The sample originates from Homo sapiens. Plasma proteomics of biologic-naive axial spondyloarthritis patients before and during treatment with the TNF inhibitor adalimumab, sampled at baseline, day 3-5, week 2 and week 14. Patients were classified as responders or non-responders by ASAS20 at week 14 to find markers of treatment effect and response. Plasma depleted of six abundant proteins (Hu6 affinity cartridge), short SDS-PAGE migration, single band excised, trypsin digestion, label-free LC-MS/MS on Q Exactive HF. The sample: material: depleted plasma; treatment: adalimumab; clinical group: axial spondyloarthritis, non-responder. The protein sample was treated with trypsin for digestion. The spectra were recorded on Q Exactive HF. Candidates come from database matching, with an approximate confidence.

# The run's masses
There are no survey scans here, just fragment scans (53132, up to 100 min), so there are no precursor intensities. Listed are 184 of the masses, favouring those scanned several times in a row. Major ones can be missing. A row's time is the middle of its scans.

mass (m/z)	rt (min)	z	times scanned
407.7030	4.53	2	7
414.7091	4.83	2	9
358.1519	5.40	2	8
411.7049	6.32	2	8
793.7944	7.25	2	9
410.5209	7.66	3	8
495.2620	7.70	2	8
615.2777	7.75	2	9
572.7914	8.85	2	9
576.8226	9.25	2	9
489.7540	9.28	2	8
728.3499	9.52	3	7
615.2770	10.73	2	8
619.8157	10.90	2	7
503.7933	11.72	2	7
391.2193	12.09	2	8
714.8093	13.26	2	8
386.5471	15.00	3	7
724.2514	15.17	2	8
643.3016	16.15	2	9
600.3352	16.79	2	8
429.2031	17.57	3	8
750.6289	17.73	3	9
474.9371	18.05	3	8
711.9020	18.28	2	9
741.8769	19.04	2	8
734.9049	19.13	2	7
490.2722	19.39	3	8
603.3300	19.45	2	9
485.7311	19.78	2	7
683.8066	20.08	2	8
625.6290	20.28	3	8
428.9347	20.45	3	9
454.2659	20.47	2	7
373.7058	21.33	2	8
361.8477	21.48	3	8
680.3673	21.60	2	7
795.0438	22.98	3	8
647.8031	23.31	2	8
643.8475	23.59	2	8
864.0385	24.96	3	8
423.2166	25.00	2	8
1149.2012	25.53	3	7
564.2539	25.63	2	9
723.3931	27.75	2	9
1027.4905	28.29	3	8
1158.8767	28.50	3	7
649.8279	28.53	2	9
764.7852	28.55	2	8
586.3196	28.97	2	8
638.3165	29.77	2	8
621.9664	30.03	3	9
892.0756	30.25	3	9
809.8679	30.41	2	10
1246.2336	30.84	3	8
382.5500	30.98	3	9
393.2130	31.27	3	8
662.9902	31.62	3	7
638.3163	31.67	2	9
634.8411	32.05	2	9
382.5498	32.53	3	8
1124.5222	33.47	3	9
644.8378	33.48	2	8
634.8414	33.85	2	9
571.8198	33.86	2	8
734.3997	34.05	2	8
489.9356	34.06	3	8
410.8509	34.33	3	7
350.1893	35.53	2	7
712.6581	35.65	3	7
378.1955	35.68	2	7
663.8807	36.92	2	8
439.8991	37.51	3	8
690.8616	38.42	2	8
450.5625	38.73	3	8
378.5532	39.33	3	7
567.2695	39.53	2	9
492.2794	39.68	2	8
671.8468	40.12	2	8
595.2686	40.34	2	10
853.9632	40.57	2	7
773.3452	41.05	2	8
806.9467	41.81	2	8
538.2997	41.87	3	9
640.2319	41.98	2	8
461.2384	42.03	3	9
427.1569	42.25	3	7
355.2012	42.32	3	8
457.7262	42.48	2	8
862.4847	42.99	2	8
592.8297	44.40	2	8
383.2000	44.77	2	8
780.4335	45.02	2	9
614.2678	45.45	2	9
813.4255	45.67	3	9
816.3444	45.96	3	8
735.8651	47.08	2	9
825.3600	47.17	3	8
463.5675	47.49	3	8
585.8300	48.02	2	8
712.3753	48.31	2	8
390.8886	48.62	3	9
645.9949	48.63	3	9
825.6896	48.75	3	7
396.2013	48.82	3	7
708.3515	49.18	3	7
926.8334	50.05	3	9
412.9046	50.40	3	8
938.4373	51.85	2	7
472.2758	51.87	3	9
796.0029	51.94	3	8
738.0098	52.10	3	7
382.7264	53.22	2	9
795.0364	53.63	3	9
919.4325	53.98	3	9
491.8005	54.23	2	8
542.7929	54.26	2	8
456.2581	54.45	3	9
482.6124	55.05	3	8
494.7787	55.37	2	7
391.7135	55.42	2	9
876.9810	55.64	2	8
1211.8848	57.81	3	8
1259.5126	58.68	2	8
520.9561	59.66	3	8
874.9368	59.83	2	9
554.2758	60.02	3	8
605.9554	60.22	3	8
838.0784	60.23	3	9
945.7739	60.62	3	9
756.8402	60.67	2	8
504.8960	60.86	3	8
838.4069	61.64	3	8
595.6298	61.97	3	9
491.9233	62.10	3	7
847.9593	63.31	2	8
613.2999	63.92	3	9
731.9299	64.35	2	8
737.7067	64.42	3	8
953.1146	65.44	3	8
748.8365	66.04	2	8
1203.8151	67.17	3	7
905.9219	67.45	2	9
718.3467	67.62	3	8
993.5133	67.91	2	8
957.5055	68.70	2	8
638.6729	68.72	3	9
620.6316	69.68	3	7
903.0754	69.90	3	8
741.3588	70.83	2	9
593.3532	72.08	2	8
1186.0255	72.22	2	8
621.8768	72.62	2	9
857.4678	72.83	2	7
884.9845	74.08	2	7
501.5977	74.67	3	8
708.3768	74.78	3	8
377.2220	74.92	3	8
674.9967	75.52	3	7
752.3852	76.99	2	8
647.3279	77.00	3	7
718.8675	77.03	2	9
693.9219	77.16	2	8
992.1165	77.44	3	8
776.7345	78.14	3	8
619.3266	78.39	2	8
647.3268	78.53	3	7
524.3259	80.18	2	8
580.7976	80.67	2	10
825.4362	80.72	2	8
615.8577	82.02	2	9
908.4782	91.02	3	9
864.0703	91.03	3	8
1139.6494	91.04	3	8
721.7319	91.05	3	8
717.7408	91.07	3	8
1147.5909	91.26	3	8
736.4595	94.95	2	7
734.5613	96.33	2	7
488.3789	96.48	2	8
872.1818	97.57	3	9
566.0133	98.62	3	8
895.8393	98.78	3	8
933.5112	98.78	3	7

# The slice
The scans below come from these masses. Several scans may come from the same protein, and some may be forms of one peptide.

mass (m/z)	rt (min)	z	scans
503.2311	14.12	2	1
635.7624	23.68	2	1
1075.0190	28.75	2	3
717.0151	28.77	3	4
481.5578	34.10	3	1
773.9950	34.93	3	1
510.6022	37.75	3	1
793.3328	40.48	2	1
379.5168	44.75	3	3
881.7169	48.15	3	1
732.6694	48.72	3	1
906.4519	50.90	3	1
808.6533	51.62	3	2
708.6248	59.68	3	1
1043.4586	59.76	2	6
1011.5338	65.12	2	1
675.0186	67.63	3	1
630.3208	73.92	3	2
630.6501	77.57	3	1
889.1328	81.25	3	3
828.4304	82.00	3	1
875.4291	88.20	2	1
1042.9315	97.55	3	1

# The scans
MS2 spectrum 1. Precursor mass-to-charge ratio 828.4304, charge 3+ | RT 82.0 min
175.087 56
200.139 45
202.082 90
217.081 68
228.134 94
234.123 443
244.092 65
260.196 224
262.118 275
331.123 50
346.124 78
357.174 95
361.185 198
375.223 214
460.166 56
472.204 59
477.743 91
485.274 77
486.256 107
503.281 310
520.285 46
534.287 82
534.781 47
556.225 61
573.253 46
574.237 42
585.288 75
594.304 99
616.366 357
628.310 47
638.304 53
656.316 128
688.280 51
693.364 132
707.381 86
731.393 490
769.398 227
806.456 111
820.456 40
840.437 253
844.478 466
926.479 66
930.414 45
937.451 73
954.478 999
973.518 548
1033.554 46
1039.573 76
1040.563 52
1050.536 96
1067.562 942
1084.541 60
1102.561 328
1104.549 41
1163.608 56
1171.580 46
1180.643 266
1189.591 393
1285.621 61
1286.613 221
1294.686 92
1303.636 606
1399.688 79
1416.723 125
Sequence: NFVASHIANILNSEELDIQDLK
Chance of being right: 99%
From: Apolipoprotein B-100 (APOB, P04114)
Peak identities: 954.478 [b9], 1067.562 [b10], 1303.636 [y11], 973.518 [y8], 731.393 [y6], 844.478 [y7], 234.123 [a2], 1189.591 [y10], 616.366 [y5], 1102.561 [y9], 503.281 [y4], 262.118 [b2], 1180.643 [b11], 840.437 [b8], 769.398 [b7], 260.196 [y2], 1286.613 [y11-NH3], 375.223 [y3], 361.185 [b3], 656.316 [b6], 1416.723 [y12], 486.256 [y4-NH3], 1050.536 [b10-NH3], 357.174 [internal DIQ], 228.134 [internal NI], 1294.686 [b12], 477.743 [b9++], 202.082 [internal NS], 534.287 [b10++], 1399.688 [y12-NH3], 346.124 [internal SEE], 485.274 [y4-H2O], 1039.573 [a10], 937.451 [b9-NH3], 217.081 [internal SE], 926.479 [a9], 244.092 [internal QD], 1285.621 [y11-H2O], 1084.541 [y9-H2O], 472.204 [internal DIQD], 460.166 [internal NSEE], 638.304 [b6-H2O], 331.123 [internal NSE], 1171.580 [y10-H2O], 200.139 [internal NI-CO]

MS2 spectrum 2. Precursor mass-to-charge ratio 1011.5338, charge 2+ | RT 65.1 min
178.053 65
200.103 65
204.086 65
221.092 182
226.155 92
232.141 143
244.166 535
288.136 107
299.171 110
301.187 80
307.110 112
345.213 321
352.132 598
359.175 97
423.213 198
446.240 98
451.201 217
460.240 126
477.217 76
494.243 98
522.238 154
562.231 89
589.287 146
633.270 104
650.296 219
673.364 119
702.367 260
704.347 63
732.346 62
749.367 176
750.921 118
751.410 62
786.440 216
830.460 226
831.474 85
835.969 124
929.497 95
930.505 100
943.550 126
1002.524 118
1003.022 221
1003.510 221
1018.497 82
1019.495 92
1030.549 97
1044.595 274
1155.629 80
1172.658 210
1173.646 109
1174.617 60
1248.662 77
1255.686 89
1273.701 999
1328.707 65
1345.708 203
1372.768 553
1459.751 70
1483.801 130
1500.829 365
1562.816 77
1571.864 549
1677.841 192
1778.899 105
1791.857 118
Sequence: YGMVAQVTQTLKLEDTPK
Chance of being right: 99%
From: Apolipoprotein B-100 (APOB, P04114)
Peak identities: 1273.701 [y11], 352.132 [b3], 1372.768 [y12], 1571.864 [y14], 244.166 [y2], 1500.829 [y13], 345.213 [y3], 1044.595 [y9], 702.367 [y6], 830.460 [y7], 1003.022 [p-NH3++], 650.296 [b6], 451.201 [b4], 786.440 [y14++], 1172.658 [y10], 1677.841 [b15], 221.092 [b2], 749.367 [b7], 522.238 [b5], 589.287 [y5], 1483.801 [y13-NH3], 460.240 [y4], 943.550 [y8], 835.969 [y15++], 1002.524 [p-H2O++], 750.921 [y13++], 299.171 [internal VAQ], 288.136 [internal GMV], 1778.899 [b16], 633.270 [b6-NH3], 494.243 [a5], 359.175 [internal GMVA], 226.155 [y2-H2O], 1255.686 [y11-H2O], 1155.629 [y10-NH3], 1562.816 [b14], 200.103 [internal AQ], 732.346 [b7-NH3]

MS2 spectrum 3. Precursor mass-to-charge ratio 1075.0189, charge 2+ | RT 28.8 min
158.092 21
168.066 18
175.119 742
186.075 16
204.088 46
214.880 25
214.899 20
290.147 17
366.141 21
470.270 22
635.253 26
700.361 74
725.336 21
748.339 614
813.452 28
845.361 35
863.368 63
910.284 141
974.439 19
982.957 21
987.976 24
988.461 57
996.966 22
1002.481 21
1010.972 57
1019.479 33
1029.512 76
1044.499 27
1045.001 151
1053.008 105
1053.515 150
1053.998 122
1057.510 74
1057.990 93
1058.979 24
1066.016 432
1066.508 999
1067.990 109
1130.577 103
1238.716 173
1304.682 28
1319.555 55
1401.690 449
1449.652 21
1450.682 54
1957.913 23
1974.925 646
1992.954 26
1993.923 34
Sequence: KGNVATEISTERDLGQC(cam)DR
Chance of being right: 99%
From: Apolipoprotein B-100 (APOB, P04114)
Peak identities: 1066.508 [p-NH3++], 175.119 [y1], 1974.925 [b18], 748.339 [y6], 1401.690 [b13], 1066.016 [p-H2O++], 1130.577 [b11], 700.361 [b7], 863.368 [y7], 1010.972 [y18++], 1319.555 [y11-NH3], 845.361 [y7-H2O], 1019.479 [y8], 813.452 [b8], 635.253 [y5], 987.976 [b18++], 1957.913 [b18-NH3], 470.270 [b5], 158.092 [y1-NH3], 725.336 [y12++], 1449.652 [y12], 290.147 [y2]

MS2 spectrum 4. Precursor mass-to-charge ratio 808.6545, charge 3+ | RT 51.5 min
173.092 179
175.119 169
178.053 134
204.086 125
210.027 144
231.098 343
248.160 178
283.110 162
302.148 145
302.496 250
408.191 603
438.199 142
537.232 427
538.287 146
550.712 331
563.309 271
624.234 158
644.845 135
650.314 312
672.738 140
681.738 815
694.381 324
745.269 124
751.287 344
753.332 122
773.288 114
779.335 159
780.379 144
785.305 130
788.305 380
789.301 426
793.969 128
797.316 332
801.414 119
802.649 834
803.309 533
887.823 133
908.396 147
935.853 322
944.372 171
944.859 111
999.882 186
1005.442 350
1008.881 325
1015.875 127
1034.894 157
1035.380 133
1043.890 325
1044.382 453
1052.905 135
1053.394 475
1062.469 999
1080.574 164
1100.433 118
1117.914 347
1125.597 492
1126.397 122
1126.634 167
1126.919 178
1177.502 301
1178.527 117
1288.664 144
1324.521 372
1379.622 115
Sequence: ATFGC(cam)HDGYSLDGPEEIEC(cam)TK and a potassium ion in place of a proton (+37.956 Da), position not fixed by the fragments
Chance of being right: 90%
From: Beta-2-glycoprotein 1 (APOH, P02749)
Peak identities: 1062.469 [y9], 802.649 [p-H2O+++], 681.738 [b12++], 408.191 [y3], 1044.382 [y18-NH3++], 537.232 [y4], 1005.442 [y8], 1117.914 [y19-NH3++], 751.287 [y19+++], 1043.890 [y18-H2O++], 1008.881 [b18++], 935.853 [y16-NH3++], 650.314 [y5], 1177.502 [y10], 999.882 [b18-H2O++], 173.092 [b2], 248.160 [y2], 944.372 [b17++], 624.234 [b11++], 908.396 [y7], 302.148 [b3-H2O], 672.738 [b12-H2O++], 1052.905 [y18++], 887.823 [b16++], 1015.875 [y17-NH3++]

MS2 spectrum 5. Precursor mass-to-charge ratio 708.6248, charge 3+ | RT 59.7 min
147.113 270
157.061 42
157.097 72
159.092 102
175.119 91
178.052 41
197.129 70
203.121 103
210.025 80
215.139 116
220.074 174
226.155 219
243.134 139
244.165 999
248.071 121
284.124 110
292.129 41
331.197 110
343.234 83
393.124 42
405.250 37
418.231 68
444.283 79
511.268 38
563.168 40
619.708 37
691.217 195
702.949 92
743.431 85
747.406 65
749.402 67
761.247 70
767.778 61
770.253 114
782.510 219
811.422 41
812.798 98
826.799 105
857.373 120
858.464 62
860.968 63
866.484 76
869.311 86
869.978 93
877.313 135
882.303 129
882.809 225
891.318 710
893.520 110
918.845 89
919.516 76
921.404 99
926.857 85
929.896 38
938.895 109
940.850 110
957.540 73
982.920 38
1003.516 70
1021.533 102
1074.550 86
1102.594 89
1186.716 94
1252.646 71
Sequence: C(cam)SYTEDAQC(cam)IDGTIEVPK with a calcium ion in place of two protons (+37.947 Da) (unlocalised)
Chance of being right: 40%
Competing matches: something else - 60%
From: Beta-2-glycoprotein 1 (APOH, P02749), if the peptide is right
Peak identities: 244.165 [y2], 147.113 [y1], 226.155 [y2-H2O], 220.074 [a2], 248.071 [b2], 857.373 [y15++], 938.895 [y16++], 702.949 [p-NH3+++], 743.431 [y7], 343.234 [y3], 858.464 [y8], 393.124 [b3-H2O], 929.896 [y16-H2O++]

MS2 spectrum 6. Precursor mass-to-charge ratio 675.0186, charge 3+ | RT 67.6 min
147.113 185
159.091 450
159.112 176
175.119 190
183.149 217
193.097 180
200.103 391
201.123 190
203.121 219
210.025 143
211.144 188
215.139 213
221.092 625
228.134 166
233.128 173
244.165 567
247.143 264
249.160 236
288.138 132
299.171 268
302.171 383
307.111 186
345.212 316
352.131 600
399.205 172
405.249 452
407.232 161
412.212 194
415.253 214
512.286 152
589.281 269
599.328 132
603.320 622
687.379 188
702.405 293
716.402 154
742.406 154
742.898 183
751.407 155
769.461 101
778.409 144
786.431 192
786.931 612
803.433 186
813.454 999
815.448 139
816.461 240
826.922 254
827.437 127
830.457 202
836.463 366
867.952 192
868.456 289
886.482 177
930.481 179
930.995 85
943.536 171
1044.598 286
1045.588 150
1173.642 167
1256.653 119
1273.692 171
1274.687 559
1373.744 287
Against scan 2, this peptide measures about 0.98 Da heavier. Shared peaks include scan 2's b2, b3, y2, y3, y5, y7, y8 and y9. Moved by the same mass, divided by the ion's charge: that scan's y10 to 1173.642, y11 to 1274.687, y12 to 1373.744, y13++ to 751.407, y14++ to 786.931.
Sequence: YGMVAQVTQ(deam)TLKLEDTPK
Chance of being right: 98%
From: Apolipoprotein B-100 (APOB, P04114)
Peak identities: 221.092 [b2], 786.931 [y14++], 352.131 [b3], 244.165 [y2], 1274.687 [y11], 836.463 [y15++], 345.212 [y3], 1373.744 [y12], 1044.598 [y9], 589.281 [y5], 299.171 [internal VAQ], 830.457 [y7], 687.379 [y12++], 147.113 [y1], 742.898 [y13-NH3++], 193.097 [a2], 930.481 [y17++], 943.536 [y8], 1173.642 [y10], 751.407 [y13++], 742.406 [y13-H2O++], 778.409 [y14-NH3++], 288.138 [internal GMV], 1256.653 [y11-H2O]

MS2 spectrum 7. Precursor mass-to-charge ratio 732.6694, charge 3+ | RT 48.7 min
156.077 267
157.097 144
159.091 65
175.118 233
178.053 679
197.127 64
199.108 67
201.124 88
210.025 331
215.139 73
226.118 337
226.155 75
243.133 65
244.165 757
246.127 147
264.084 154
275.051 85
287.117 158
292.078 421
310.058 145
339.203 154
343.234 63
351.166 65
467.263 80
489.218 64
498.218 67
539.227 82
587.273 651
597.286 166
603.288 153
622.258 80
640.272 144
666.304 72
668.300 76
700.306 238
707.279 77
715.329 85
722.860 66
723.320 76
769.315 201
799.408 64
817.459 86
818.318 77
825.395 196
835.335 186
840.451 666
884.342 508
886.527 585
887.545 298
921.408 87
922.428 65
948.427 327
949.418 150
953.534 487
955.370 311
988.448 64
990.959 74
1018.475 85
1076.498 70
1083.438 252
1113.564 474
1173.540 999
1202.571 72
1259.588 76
Sequence: KC(cam)SYTEDAQC(cam)ID(-h2o)GTIEVPK
Chance of being right: 40%
Competing matches: KC(cam)SYTEDAQC(cam)IDGTIE(-h2o)VPK - 25%; KC(cam)SYTEDAQC(cam)IDGT(-h2o)IEVPK - 20%
Positional isomers that this scan does not fully resolve.
From: Beta-2-glycoprotein 1 (APOH, P02749)
Peak identities (top candidate): 244.165 [y2], 840.451 [y8], 884.342 [b7], 953.534 [y9], 1113.564 [y10], 955.370 [b8], 1083.438 [b9], 769.315 [b6], 640.272 [b5], 539.227 [b4], 622.258 [b5-H2O], 226.155 [y2-H2O], 343.234 [y3]

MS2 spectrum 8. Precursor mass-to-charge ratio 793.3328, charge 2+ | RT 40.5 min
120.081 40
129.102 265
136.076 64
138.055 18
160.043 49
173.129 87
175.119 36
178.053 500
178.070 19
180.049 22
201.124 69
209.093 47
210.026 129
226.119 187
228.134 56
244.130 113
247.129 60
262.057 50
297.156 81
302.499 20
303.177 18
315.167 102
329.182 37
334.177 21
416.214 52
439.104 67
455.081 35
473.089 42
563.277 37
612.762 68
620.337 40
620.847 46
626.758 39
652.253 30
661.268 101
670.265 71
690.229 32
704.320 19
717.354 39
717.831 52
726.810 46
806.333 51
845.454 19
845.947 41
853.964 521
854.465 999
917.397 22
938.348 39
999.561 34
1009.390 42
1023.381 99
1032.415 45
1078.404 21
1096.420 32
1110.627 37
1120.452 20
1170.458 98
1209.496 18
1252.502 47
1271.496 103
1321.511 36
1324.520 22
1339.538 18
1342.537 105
Sequence: DKATFGC(cam)HDGYSLD
Chance of being right: 99%
From: Beta-2-glycoprotein 1 (APOH, P02749)
Peak identities: 226.119 [b2-H2O], 244.130 [b2], 1342.537 [y12], 1271.496 [y11], 315.167 [b3], 661.268 [b12-H2O++], 1023.381 [y9], 1170.458 [y10], 297.156 [b3-H2O], 670.265 [b12++], 136.076 [Y immonium], 247.129 [y2], 416.214 [b4], 806.333 [y7], 1252.502 [b11], 726.810 [b13++], 1032.415 [b9], 120.081 [F immonium], 626.758 [b11++], 563.277 [b5], 1321.511 [b12-H2O], 917.397 [b8], 1324.520 [y12-H2O], 1339.538 [b12]

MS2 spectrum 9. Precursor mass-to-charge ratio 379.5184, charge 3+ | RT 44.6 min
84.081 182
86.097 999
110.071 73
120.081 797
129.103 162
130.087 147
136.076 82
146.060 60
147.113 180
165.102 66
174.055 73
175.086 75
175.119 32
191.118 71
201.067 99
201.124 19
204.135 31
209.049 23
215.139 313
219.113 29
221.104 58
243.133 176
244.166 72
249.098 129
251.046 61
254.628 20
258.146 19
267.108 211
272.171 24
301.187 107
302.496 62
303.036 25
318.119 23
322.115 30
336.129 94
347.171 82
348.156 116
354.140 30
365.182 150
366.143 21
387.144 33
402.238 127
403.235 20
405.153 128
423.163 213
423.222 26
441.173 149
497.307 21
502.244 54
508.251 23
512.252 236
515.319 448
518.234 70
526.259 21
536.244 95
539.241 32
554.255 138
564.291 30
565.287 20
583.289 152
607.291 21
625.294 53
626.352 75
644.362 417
Sequence: EHSSLAFW(diox)K
Chance of being right: 90%
From: Beta-2-glycoprotein 1 (APOH, P02749)
Peak identities: 86.097 [L/I immonium], 120.081 [F immonium], 512.252 [y3], 423.163 [b4-H2O], 267.108 [b2], 84.081 [K-NH3 immonium], 147.113 [y1], 129.103 [y1-H2O], 583.289 [y4], 365.182 [y2], 441.173 [b4], 130.087 [y1-NH3], 554.255 [b5], 249.098 [b2-H2O], 348.156 [y2-NH3], 536.244 [b5-H2O], 336.129 [b3-H2O], 347.171 [y2-H2O], 110.071 [H immonium], 191.118 [internal AF-CO], 625.294 [b6], 354.140 [b3], 219.113 [internal AF], 366.143 [internal FW(diox)], 526.259 [a5], 201.124 [internal SL]

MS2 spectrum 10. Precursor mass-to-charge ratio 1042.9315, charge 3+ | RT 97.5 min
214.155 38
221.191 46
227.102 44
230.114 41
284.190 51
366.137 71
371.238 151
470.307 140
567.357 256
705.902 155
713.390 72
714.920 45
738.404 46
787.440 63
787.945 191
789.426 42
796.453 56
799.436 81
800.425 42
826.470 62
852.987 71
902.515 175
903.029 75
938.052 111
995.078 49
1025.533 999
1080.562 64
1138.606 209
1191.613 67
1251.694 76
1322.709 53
Sequence: RVHANPLLIDVVTYLVALIPEPSAQQLR via the M+1 peak
Chance of being right: 80%
Competing matches: RVHAN(deam)PLLIDVVTYLVALIPEPSAQQLR - 10%
Deamidation and a 13C precursor both add about 1 Da.
From: Apolipoprotein B-100 (APOB, P04114)
Peak identities (top candidate): 1025.533 [y9], 1138.606 [y10], 787.945 [b14-NH3++], 902.515 [b16++], 705.902 [b13-H2O++], 938.052 [b17++], 799.436 [y7], 1251.694 [y11], 852.987 [b15++], 787.440 [b14-H2O++], 796.453 [b14++], 1322.709 [y12], 714.920 [b13++], 227.102 [internal PE]

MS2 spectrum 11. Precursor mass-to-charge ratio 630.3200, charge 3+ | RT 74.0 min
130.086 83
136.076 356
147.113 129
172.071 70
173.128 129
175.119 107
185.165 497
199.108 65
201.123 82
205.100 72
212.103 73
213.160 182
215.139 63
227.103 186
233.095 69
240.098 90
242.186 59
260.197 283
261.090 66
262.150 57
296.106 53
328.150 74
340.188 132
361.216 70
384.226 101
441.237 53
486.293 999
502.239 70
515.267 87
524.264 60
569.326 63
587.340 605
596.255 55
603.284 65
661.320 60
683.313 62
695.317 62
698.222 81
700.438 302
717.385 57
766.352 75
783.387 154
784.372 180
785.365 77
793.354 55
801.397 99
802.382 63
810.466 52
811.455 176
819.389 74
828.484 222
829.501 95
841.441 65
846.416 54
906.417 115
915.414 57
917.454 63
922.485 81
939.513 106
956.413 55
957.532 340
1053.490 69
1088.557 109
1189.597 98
Sequence: VIGNMGQTMEQLTPELK
Chance of being right: 99%
From: Apolipoprotein B-100 (APOB, P04114)
Peak identities: 486.293 [y4], 587.340 [y5], 185.165 [a2], 957.532 [y8], 700.438 [y6], 260.197 [y2], 828.484 [y7], 227.103 [internal PE], 213.160 [b2], 784.372 [b8-NH3], 811.455 [y7-NH3], 783.387 [b8-H2O], 340.188 [internal PEL], 147.113 [y1], 1088.557 [y9], 939.513 [y8-H2O], 384.226 [b4], 801.397 [b8], 1189.597 [y10], 515.267 [b5], 130.086 [y1-NH3], 328.150 [internal TPE], 205.100 [internal TM-CO], 172.071 [internal GN], 233.095 [internal TM], 261.090 [internal ME], 199.108 [internal TP], 215.139 [internal LT], 569.326 [y5-H2O], 683.313 [b7-NH3], 242.186 [a3], 915.414 [b9-NH3], 441.237 [internal LTPE], 810.466 [y7-H2O]

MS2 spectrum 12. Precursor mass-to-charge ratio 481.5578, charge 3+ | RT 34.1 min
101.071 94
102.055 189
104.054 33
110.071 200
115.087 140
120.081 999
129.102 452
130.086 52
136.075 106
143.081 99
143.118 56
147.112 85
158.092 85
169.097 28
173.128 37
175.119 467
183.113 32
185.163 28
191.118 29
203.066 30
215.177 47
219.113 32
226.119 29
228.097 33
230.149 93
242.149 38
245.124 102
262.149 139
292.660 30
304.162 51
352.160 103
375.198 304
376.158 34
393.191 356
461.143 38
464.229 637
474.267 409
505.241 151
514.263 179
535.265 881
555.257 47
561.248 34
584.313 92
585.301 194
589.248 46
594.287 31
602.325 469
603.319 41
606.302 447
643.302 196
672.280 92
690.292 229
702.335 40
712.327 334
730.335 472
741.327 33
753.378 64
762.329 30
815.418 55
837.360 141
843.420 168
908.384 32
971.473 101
Sequence: TKN(deam)SEEFAAAMSR
Chance of being right: 95%
From: Apolipoprotein B-100 (APOB, P04114)
Peak identities: 120.081 [F immonium], 535.265 [y5], 464.229 [y4], 175.119 [y1], 606.302 [y6], 393.191 [y3], 690.292 [b6], 102.055 [E immonium], 837.360 [b7], 115.087 [internal AA-CO], 262.149 [y2], 245.124 [y2-NH3], 143.081 [internal AA], 230.149 [b2], 672.280 [b6-H2O], 158.092 [y1-NH3], 561.248 [b5], 104.054 [M immonium], 219.113 [internal FA], 203.066 [internal N(deam)S], 191.118 [internal FA-CO]

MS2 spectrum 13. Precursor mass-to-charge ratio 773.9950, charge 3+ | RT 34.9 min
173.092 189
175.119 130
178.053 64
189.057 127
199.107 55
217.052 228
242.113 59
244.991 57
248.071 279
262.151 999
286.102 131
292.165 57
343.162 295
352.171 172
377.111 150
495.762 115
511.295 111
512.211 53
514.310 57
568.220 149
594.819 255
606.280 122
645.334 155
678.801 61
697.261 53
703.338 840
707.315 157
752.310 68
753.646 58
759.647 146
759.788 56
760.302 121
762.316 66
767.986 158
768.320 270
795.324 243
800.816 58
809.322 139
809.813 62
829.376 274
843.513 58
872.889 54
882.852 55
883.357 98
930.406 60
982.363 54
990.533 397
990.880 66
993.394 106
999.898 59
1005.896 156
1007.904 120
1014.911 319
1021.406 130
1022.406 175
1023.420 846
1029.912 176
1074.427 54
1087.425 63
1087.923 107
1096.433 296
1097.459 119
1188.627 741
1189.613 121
Sequence: KYTYNYEAESSSGVPGTADSR, carrying a calcium ion in place of two protons (+37.947 Da) at an undetermined site
Chance of being right: 40%
Competing matches: something else - 60%
From: Apolipoprotein B-100 (APOB, P04114), if the peptide is right
Peak identities: 262.151 [y2], 703.338 [y7], 1014.911 [y19++], 1096.433 [y20++], 343.162 [y7-H2O++], 768.320 [p-NH3+++], 173.092 [internal TA], 1029.912 [b19++], 352.171 [y7++], 767.986 [p-H2O+++], 1005.896 [y19-H2O++], 809.322 [b14++], 175.119 [y1], 1021.406 [b19-NH3++], 606.280 [y6], 1087.923 [y20-NH3++], 883.357 [y17++ iso1], 1087.425 [y20-H2O++], 800.816 [b14-NH3++], 292.165 [b2], 759.788 [b13++], 882.852 [y17++], 982.363 [b7-H2O]

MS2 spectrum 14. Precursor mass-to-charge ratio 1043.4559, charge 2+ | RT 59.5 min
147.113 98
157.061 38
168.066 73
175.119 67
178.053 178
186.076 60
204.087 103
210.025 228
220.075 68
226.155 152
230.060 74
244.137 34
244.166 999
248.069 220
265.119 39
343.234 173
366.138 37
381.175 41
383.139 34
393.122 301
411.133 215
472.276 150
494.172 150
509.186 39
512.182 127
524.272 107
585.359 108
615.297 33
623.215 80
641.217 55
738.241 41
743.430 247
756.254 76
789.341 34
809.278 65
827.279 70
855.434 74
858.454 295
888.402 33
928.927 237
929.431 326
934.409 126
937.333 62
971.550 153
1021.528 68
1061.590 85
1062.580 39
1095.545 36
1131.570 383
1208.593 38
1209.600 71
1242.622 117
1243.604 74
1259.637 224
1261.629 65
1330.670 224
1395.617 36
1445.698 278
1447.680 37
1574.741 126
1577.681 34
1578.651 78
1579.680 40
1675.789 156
Sequence: C(cam)SYTEDAQC(cam)IDGTIEVPK
Chance of being right: 99%
From: Beta-2-glycoprotein 1 (APOH, P02749)
Peak identities: 244.166 [y2], 1131.570 [y10], 393.122 [b3-H2O], 858.454 [y8], 1445.698 [y13], 743.430 [y7], 1259.637 [y11], 1330.670 [y12], 248.069 [b2], 411.133 [b3], 343.234 [y3], 1675.789 [y15], 971.550 [y9], 226.155 [y2-H2O], 494.172 [b4-H2O], 472.276 [y4], 512.182 [b4], 1574.741 [y14], 585.359 [y5], 147.113 [y1], 623.215 [b5-H2O], 756.254 [b6], 230.060 [b2-H2O], 827.279 [b7], 220.075 [a2], 809.278 [b7-H2O], 937.333 [b8-H2O], 641.217 [b5], 738.241 [b6-H2O], 265.119 [internal YT], 509.186 [internal YTED], 383.139 [a3]

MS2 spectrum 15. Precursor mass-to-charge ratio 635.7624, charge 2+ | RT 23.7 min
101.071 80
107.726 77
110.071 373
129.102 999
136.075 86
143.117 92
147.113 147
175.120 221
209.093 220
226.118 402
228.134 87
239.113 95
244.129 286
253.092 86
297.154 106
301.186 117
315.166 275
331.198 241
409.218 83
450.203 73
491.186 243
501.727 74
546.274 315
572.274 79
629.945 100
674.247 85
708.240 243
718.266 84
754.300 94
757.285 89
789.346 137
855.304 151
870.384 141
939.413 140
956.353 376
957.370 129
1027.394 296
Against scan 8, this peptide measures about 315.14 Da lighter. Shared peaks include scan 8's b2 and b3. Shifted by that mass: scan 8's y7 to 491.186 (y4 here), y9 to 708.240 (y6 here), y10 to 855.304 (y7 here), y11 to 956.353 (y8 here), y12 to 1027.394 (y9 here).
Sequence: DKATFGC(cam)HDGY
Chance of being right: 99%
From: Beta-2-glycoprotein 1 (APOH, P02749)
Peak identities: 226.118 [b2-H2O], 956.353 [y8], 110.071 [H immonium], 1027.394 [y9], 244.129 [b2], 315.166 [b3], 708.240 [y6], 491.186 [y4], 855.304 [y7], 301.186 [internal KAT], 297.154 [b3-H2O], 136.075 [Y immonium], 253.092 [internal HD]

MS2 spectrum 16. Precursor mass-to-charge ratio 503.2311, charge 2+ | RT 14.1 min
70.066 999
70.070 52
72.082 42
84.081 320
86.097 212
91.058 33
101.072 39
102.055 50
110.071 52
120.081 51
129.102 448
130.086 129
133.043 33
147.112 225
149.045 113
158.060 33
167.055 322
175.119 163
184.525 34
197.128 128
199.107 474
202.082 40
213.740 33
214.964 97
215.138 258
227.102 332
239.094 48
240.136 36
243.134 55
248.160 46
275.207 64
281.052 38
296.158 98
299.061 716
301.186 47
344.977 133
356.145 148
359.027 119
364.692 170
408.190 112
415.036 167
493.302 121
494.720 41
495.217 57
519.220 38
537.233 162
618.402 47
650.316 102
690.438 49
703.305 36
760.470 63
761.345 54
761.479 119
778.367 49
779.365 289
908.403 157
Relative to scan 4, the neutral mass is about 1418.49 Da lighter. Recurring here: that scan's y2, y3, y4, y5 and y7.
Sequence: PEEIEC(cam)TK
Chance of being right: 99%
From: Beta-2-glycoprotein 1 (APOH, P02749)
Peak identities: 70.066 [P immonium], 199.107 [a2], 129.102 [y1-H2O], 227.102 [b2], 84.081 [K-NH3 immonium], 779.365 [y6], 215.138 [internal EI-CO], 147.112 [y1], 86.097 [L/I immonium], 537.233 [y4], 908.403 [y7], 356.145 [b3], 130.086 [y1-NH3], 408.190 [y3], 650.316 [y5], 243.134 [internal EI], 761.345 [y6-H2O], 102.055 [E immonium], 248.160 [y2], 494.720 [p-NH3++], 519.220 [y4-H2O], 133.043 [C(cam) immonium]

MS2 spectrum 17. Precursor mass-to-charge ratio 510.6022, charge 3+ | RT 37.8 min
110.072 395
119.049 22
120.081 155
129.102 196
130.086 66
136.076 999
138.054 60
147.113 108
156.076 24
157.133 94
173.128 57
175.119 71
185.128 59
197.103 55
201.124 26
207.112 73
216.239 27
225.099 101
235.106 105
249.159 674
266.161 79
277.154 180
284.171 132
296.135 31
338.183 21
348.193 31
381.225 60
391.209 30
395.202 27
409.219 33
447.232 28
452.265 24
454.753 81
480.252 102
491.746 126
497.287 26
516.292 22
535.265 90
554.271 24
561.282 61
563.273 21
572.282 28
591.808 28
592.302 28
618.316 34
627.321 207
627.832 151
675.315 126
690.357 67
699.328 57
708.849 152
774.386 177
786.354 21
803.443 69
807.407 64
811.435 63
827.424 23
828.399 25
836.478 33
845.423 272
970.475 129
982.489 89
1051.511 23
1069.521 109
Sequence: LYALSHAVNNYHK
Chance of being right: 99%
From: Apolipoprotein B-100 (APOB, P04114)
Peak identities: 136.076 [Y immonium], 249.159 [a2], 110.072 [H immonium], 845.423 [y7], 627.321 [y11++], 129.102 [y1-H2O], 277.154 [b2], 774.386 [y6], 708.849 [y12++], 284.171 [y2], 491.746 [y8++], 675.315 [y5], 1069.521 [y9], 147.113 [y1], 235.106 [internal YA], 225.099 [internal SH], 157.133 [internal AL-CO], 535.265 [y9++], 982.489 [y8], 266.161 [y2-H2O], 207.112 [internal YA-CO], 130.086 [y1-NH3], 561.282 [y4], 185.128 [internal AL], 173.128 [internal LS-CO], 197.103 [internal SH-CO], 618.316 [y11-H2O++], 409.219 [internal ALSH], 348.193 [b3], 296.135 [internal SHA], 591.808 [y10++], 447.232 [y3], 395.202 [internal SHAV], 201.124 [internal LS], 828.399 [y7-NH3], 1051.511 [y9-H2O], 338.183 [internal LSH]

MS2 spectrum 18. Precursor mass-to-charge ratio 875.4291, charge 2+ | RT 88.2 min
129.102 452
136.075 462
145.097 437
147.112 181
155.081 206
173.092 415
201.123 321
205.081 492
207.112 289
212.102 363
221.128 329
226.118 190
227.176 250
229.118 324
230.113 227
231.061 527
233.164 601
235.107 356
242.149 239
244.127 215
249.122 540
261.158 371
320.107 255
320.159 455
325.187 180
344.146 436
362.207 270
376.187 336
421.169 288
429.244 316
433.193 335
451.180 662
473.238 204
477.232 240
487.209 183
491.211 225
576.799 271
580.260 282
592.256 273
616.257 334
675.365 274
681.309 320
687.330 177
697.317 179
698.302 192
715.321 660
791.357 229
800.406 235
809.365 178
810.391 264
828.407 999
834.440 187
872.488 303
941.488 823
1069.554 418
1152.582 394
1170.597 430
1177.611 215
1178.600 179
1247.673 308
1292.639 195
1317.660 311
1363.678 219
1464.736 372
Sequence: DKDQEVLLQTFLDDA
Chance of being right: 99%
From: Apolipoprotein B-100 (APOB, P04114)
Peak identities: 828.407 [b7], 941.488 [b8], 715.321 [b6], 205.081 [y2], 344.146 [internal LDD], 1170.597 [b10], 1069.554 [b9], 1152.582 [b10-H2O], 376.187 [internal FLD], 433.193 [y4], 616.257 [b5], 681.309 [y6], 1317.660 [b11], 580.260 [y5], 576.799 [b10-H2O++], 362.207 [internal TFL], 810.391 [b7-H2O], 320.107 [y3], 477.232 [internal TFLD], 791.357 [y7-H2O], 491.211 [internal FLDD], 244.127 [b2], 698.302 [b6-NH3], 226.118 [b2-H2O], 487.209 [b4], 697.317 [b6-H2O], 809.365 [y7], 687.330 [a6]

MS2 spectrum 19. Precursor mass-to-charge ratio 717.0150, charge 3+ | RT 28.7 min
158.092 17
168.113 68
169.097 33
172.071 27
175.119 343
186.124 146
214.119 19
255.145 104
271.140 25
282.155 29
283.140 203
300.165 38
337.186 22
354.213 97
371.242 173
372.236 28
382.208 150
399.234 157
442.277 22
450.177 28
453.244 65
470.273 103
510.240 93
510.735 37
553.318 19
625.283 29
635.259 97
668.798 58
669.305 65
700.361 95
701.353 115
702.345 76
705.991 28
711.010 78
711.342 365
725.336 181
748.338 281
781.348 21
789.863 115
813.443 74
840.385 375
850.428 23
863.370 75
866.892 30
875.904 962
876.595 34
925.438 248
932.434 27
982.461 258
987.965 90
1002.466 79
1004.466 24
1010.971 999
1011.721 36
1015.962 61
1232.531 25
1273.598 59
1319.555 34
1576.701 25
The same neutral mass as scan 3, in a different charge state and at about the same time. The peaks in common include scan 3's b8, b18++, y1, y5, y6, y7, y12++ and y18++.
Sequence: KGNVATEISTERDLGQC(cam)DR
Chance of being right: 99%
From: Apolipoprotein B-100 (APOB, P04114)
Peak identities: 1010.971 [y18++], 875.904 [y15++], 840.385 [y14++], 711.342 [p-NH3+++], 175.119 [y1], 748.338 [y6], 982.461 [y17++], 925.438 [y16++], 283.140 [b3-NH3], 725.336 [y12++], 371.242 [a4], 399.234 [b4], 382.208 [b4-NH3], 186.124 [b2], 789.863 [y13++], 701.353 [b13++], 470.273 [b5], 635.259 [y5], 700.361 [b7], 510.240 [y8++], 987.965 [b18++], 1002.466 [y18-NH3++], 711.010 [p-H2O+++], 863.370 [y7], 813.443 [b8], 168.113 [b2-H2O], 669.305 [y11++ iso1], 453.244 [b5-NH3], 668.798 [y11++], 300.165 [b3], 1319.555 [y11-NH3], 169.097 [b2-NH3], 866.892 [y15-H2O++], 625.283 [y10++], 282.155 [b3-H2O], 450.177 [y3], 172.071 [internal GN], 1232.531 [y10-NH3], 271.140 [internal GNV], 850.428 [b16++], 442.277 [a5], 781.348 [y13-NH3++], 214.119 [internal NV], 158.092 [y1-NH3]

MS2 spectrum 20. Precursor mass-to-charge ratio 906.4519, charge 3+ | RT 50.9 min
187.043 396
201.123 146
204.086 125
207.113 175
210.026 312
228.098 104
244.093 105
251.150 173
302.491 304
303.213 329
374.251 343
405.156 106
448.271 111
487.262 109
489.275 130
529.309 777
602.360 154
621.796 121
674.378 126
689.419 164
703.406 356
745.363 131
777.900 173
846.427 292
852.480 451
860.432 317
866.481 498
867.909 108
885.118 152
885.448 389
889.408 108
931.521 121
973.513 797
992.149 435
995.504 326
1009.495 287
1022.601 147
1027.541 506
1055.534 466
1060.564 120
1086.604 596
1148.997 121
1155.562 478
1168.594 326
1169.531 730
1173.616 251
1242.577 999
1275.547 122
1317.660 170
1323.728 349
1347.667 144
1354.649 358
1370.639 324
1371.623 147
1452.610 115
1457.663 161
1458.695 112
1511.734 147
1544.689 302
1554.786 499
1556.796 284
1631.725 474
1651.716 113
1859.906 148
Sequence: GM(ox)TRPLSTLISSSQSC(cam)Q(deam)YTLDAKR
Chance of being right: 95%
From: Apolipoprotein B-100 (APOB, P04114)
Peak identities: 1242.577 [y10], 973.513 [b9], 1086.604 [b10], 866.481 [y7], 1155.562 [y9], 1631.725 [y14], 703.406 [y6], 374.251 [y3], 303.213 [y2], 995.504 [y8], 1370.639 [y11], 860.432 [b8], 1544.689 [y13], 1173.616 [b11], 1457.663 [y12], 602.360 [y5], 1022.601 [b10-CH4SO], 201.123 [internal LS], 1347.667 [b13], 489.275 [y4], 621.796 [y10++], 487.262 [b9++]

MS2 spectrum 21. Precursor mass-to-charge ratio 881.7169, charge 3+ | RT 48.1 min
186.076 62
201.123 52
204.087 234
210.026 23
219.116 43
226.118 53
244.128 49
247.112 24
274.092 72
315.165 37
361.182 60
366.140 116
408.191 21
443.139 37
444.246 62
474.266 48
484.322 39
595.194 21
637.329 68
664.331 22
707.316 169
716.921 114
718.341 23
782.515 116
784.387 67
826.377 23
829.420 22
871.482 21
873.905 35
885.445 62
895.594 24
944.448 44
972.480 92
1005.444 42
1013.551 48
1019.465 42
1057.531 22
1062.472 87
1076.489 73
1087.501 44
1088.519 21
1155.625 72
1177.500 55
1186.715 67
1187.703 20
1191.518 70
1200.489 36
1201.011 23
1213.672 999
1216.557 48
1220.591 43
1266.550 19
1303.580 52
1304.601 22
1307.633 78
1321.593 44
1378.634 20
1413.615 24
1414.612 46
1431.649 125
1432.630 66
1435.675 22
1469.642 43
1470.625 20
Sequence: DKATFGC(cam)HDGYSLDGPEEIE(me)C(cam)TK
Chance of being right: 35%
Competing matches: something else - 65%
From: Beta-2-glycoprotein 1 (APOH, P02749), if the peptide is right
Peak identities: 1076.489 [y9], 1191.518 [y10], 226.118 [b2-H2O], 244.128 [b2], 1019.465 [y8], 315.165 [b3], 664.331 [y5], 1304.601 [y11], 408.191 [y3]

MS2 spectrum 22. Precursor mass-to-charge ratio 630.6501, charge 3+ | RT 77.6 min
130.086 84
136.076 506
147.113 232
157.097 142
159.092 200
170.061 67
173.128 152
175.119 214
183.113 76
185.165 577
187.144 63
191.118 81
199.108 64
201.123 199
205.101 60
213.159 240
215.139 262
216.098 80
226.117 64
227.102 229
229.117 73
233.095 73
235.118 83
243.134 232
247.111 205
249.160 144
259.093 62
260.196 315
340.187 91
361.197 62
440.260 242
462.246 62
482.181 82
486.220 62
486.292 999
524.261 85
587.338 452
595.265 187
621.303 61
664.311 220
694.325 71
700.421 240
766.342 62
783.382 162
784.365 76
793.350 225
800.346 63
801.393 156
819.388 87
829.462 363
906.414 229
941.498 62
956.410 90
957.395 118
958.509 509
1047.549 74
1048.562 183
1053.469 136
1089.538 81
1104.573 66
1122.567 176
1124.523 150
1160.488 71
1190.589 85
Compared with scan 11, this peptide measures about 0.99 Da heavier. The peaks in common include that scan's b2, b8, y1, y2, y4, y5 and y6. Moved by the same mass: that scan's y7 to 829.462, y8 to 958.509, y9 to 1089.538, y10 to 1190.589.
Sequence: VIGNMGQTMEQ(deam)LTPELK
Chance of being right: 99%
From: Apolipoprotein B-100 (APOB, P04114)
Peak identities: 486.292 [y4], 185.165 [a2], 958.509 [y8], 587.338 [y5], 829.462 [y7], 260.196 [y2], 215.139 [internal LT], 213.159 [b2], 700.421 [y6], 243.134 [internal Q(deam)L], 147.113 [y1], 227.102 [internal PE], 783.382 [b8-H2O], 801.393 [b8], 340.187 [internal PEL], 1190.589 [y10], 130.086 [y1-NH3], 1089.538 [y9], 784.365 [b8-NH3], 233.095 [internal TM], 199.108 [internal TP], 187.144 [internal LT-CO], 259.093 [internal EQ(deam)], 205.101 [internal TM-CO]

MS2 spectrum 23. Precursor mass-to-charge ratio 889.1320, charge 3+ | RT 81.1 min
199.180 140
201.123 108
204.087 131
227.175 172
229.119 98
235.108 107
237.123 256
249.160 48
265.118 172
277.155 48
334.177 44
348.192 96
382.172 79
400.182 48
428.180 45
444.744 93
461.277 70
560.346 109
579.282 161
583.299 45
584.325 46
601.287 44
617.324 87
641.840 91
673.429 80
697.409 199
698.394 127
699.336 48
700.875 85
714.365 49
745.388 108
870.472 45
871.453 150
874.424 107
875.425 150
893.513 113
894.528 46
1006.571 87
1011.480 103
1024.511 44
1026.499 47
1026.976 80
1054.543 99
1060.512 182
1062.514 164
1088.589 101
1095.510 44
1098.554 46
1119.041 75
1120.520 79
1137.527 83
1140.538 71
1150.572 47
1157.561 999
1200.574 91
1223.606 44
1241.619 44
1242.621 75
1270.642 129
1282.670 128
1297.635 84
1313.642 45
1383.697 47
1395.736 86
Sequence: SPSQADINKIVQ(deam)ILPWEQNEQVK
Chance of being right: 80%
Competing matches: SPSQADIN(deam)KIVQILPWEQNEQVK - 10%
Positional isomers that this scan does not fully resolve.
From: Apolipoprotein B-100 (APOB, P04114)
Peak identities (top candidate): 1157.561 [y9], 1060.512 [y8], 579.282 [y9++], 1270.642 [y10], 1282.670 [b12], 745.388 [y6], 874.424 [y7], 1054.543 [b10], 641.840 [b12++], 617.324 [y5], 1395.736 [b13], 382.172 [b4-H2O], 1140.538 [y9-NH3], 400.182 [b4], 699.336 [b7]

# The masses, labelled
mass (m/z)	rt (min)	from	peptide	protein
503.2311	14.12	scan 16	PEEIEC(cam)TK	APOH
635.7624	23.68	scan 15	DKATFGC(cam)HDGY	APOH
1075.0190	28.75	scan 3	KGNVATEISTERDLGQC(cam)DR	APOB
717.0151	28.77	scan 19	KGNVATEISTERDLGQC(cam)DR	APOB
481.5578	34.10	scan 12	TKN(deam)SEEFAAAMSR	APOB
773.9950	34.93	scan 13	KYTYNYEAESSSGVPGTADSR with a calcium ion in place of two protons (+37.947 Da) (unlocalised) (only a guess)	APOB, if the peptide is right
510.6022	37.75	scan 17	LYALSHAVNNYHK	APOB
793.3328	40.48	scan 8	DKATFGC(cam)HDGYSLD	APOH
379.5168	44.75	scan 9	EHSSLAFW(diox)K	APOH
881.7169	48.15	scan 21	DKATFGC(cam)HDGYSLDGPEEIE(me)C(cam)TK (only a guess)	APOH, if the peptide is right
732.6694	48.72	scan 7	KC(cam)SYTEDAQC(cam)ID(-h2o)GTIEVPK (site uncertain)	APOH
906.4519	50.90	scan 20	GM(ox)TRPLSTLISSSQSC(cam)Q(deam)YTLDAKR	APOB
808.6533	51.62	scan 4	ATFGC(cam)HDGYSLDGPEEIEC(cam)TK and a potassium ion in place of a proton (+37.956 Da), position not fixed by the fragments	APOH
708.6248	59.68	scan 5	C(cam)SYTEDAQC(cam)IDGTIEVPK, carrying a calcium ion in place of two protons (+37.947 Da) at an undetermined site (only a guess)	APOH, if the peptide is right
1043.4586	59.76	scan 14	C(cam)SYTEDAQC(cam)IDGTIEVPK	APOH
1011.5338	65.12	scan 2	YGMVAQVTQTLKLEDTPK	APOB
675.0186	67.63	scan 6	YGMVAQVTQ(deam)TLKLEDTPK	APOB
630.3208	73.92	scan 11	VIGNMGQTMEQLTPELK	APOB
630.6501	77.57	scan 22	VIGNMGQTMEQ(deam)LTPELK	APOB
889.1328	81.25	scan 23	SPSQADINKIVQ(deam)ILPWEQNEQVK (site uncertain)	APOB
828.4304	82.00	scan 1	NFVASHIANILNSEELDIQDLK	APOB
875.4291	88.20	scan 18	DKDQEVLLQTFLDDA	APOB
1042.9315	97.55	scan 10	RVHANPLLIDVVTYLVALIPEPSAQQLR via the M+1 peak (uncertain)	APOB

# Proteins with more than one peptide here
- Scans 1, 2, 3, 6, 10, 11, 12, 17, 18, 19, 20, 22 and 23: 10 peptides of Apolipoprotein B-100 (APOB, P04114). These scans cover residues 116-128, 196-214, 230-253, 276-293, 400-427, 442-454, 491-507, 538-552 and 568-612 of its 4563 residues. Scan 13 may belong here too.
- Scans 4, 7, 8, 9, 14, 15 and 16: 7 peptides of Beta-2-glycoprotein 1 (APOH, P02749). These scans cover residues 228-250, 306-324 and 328-336 of its 345 residues. Scans 5 and 21 may belong here too.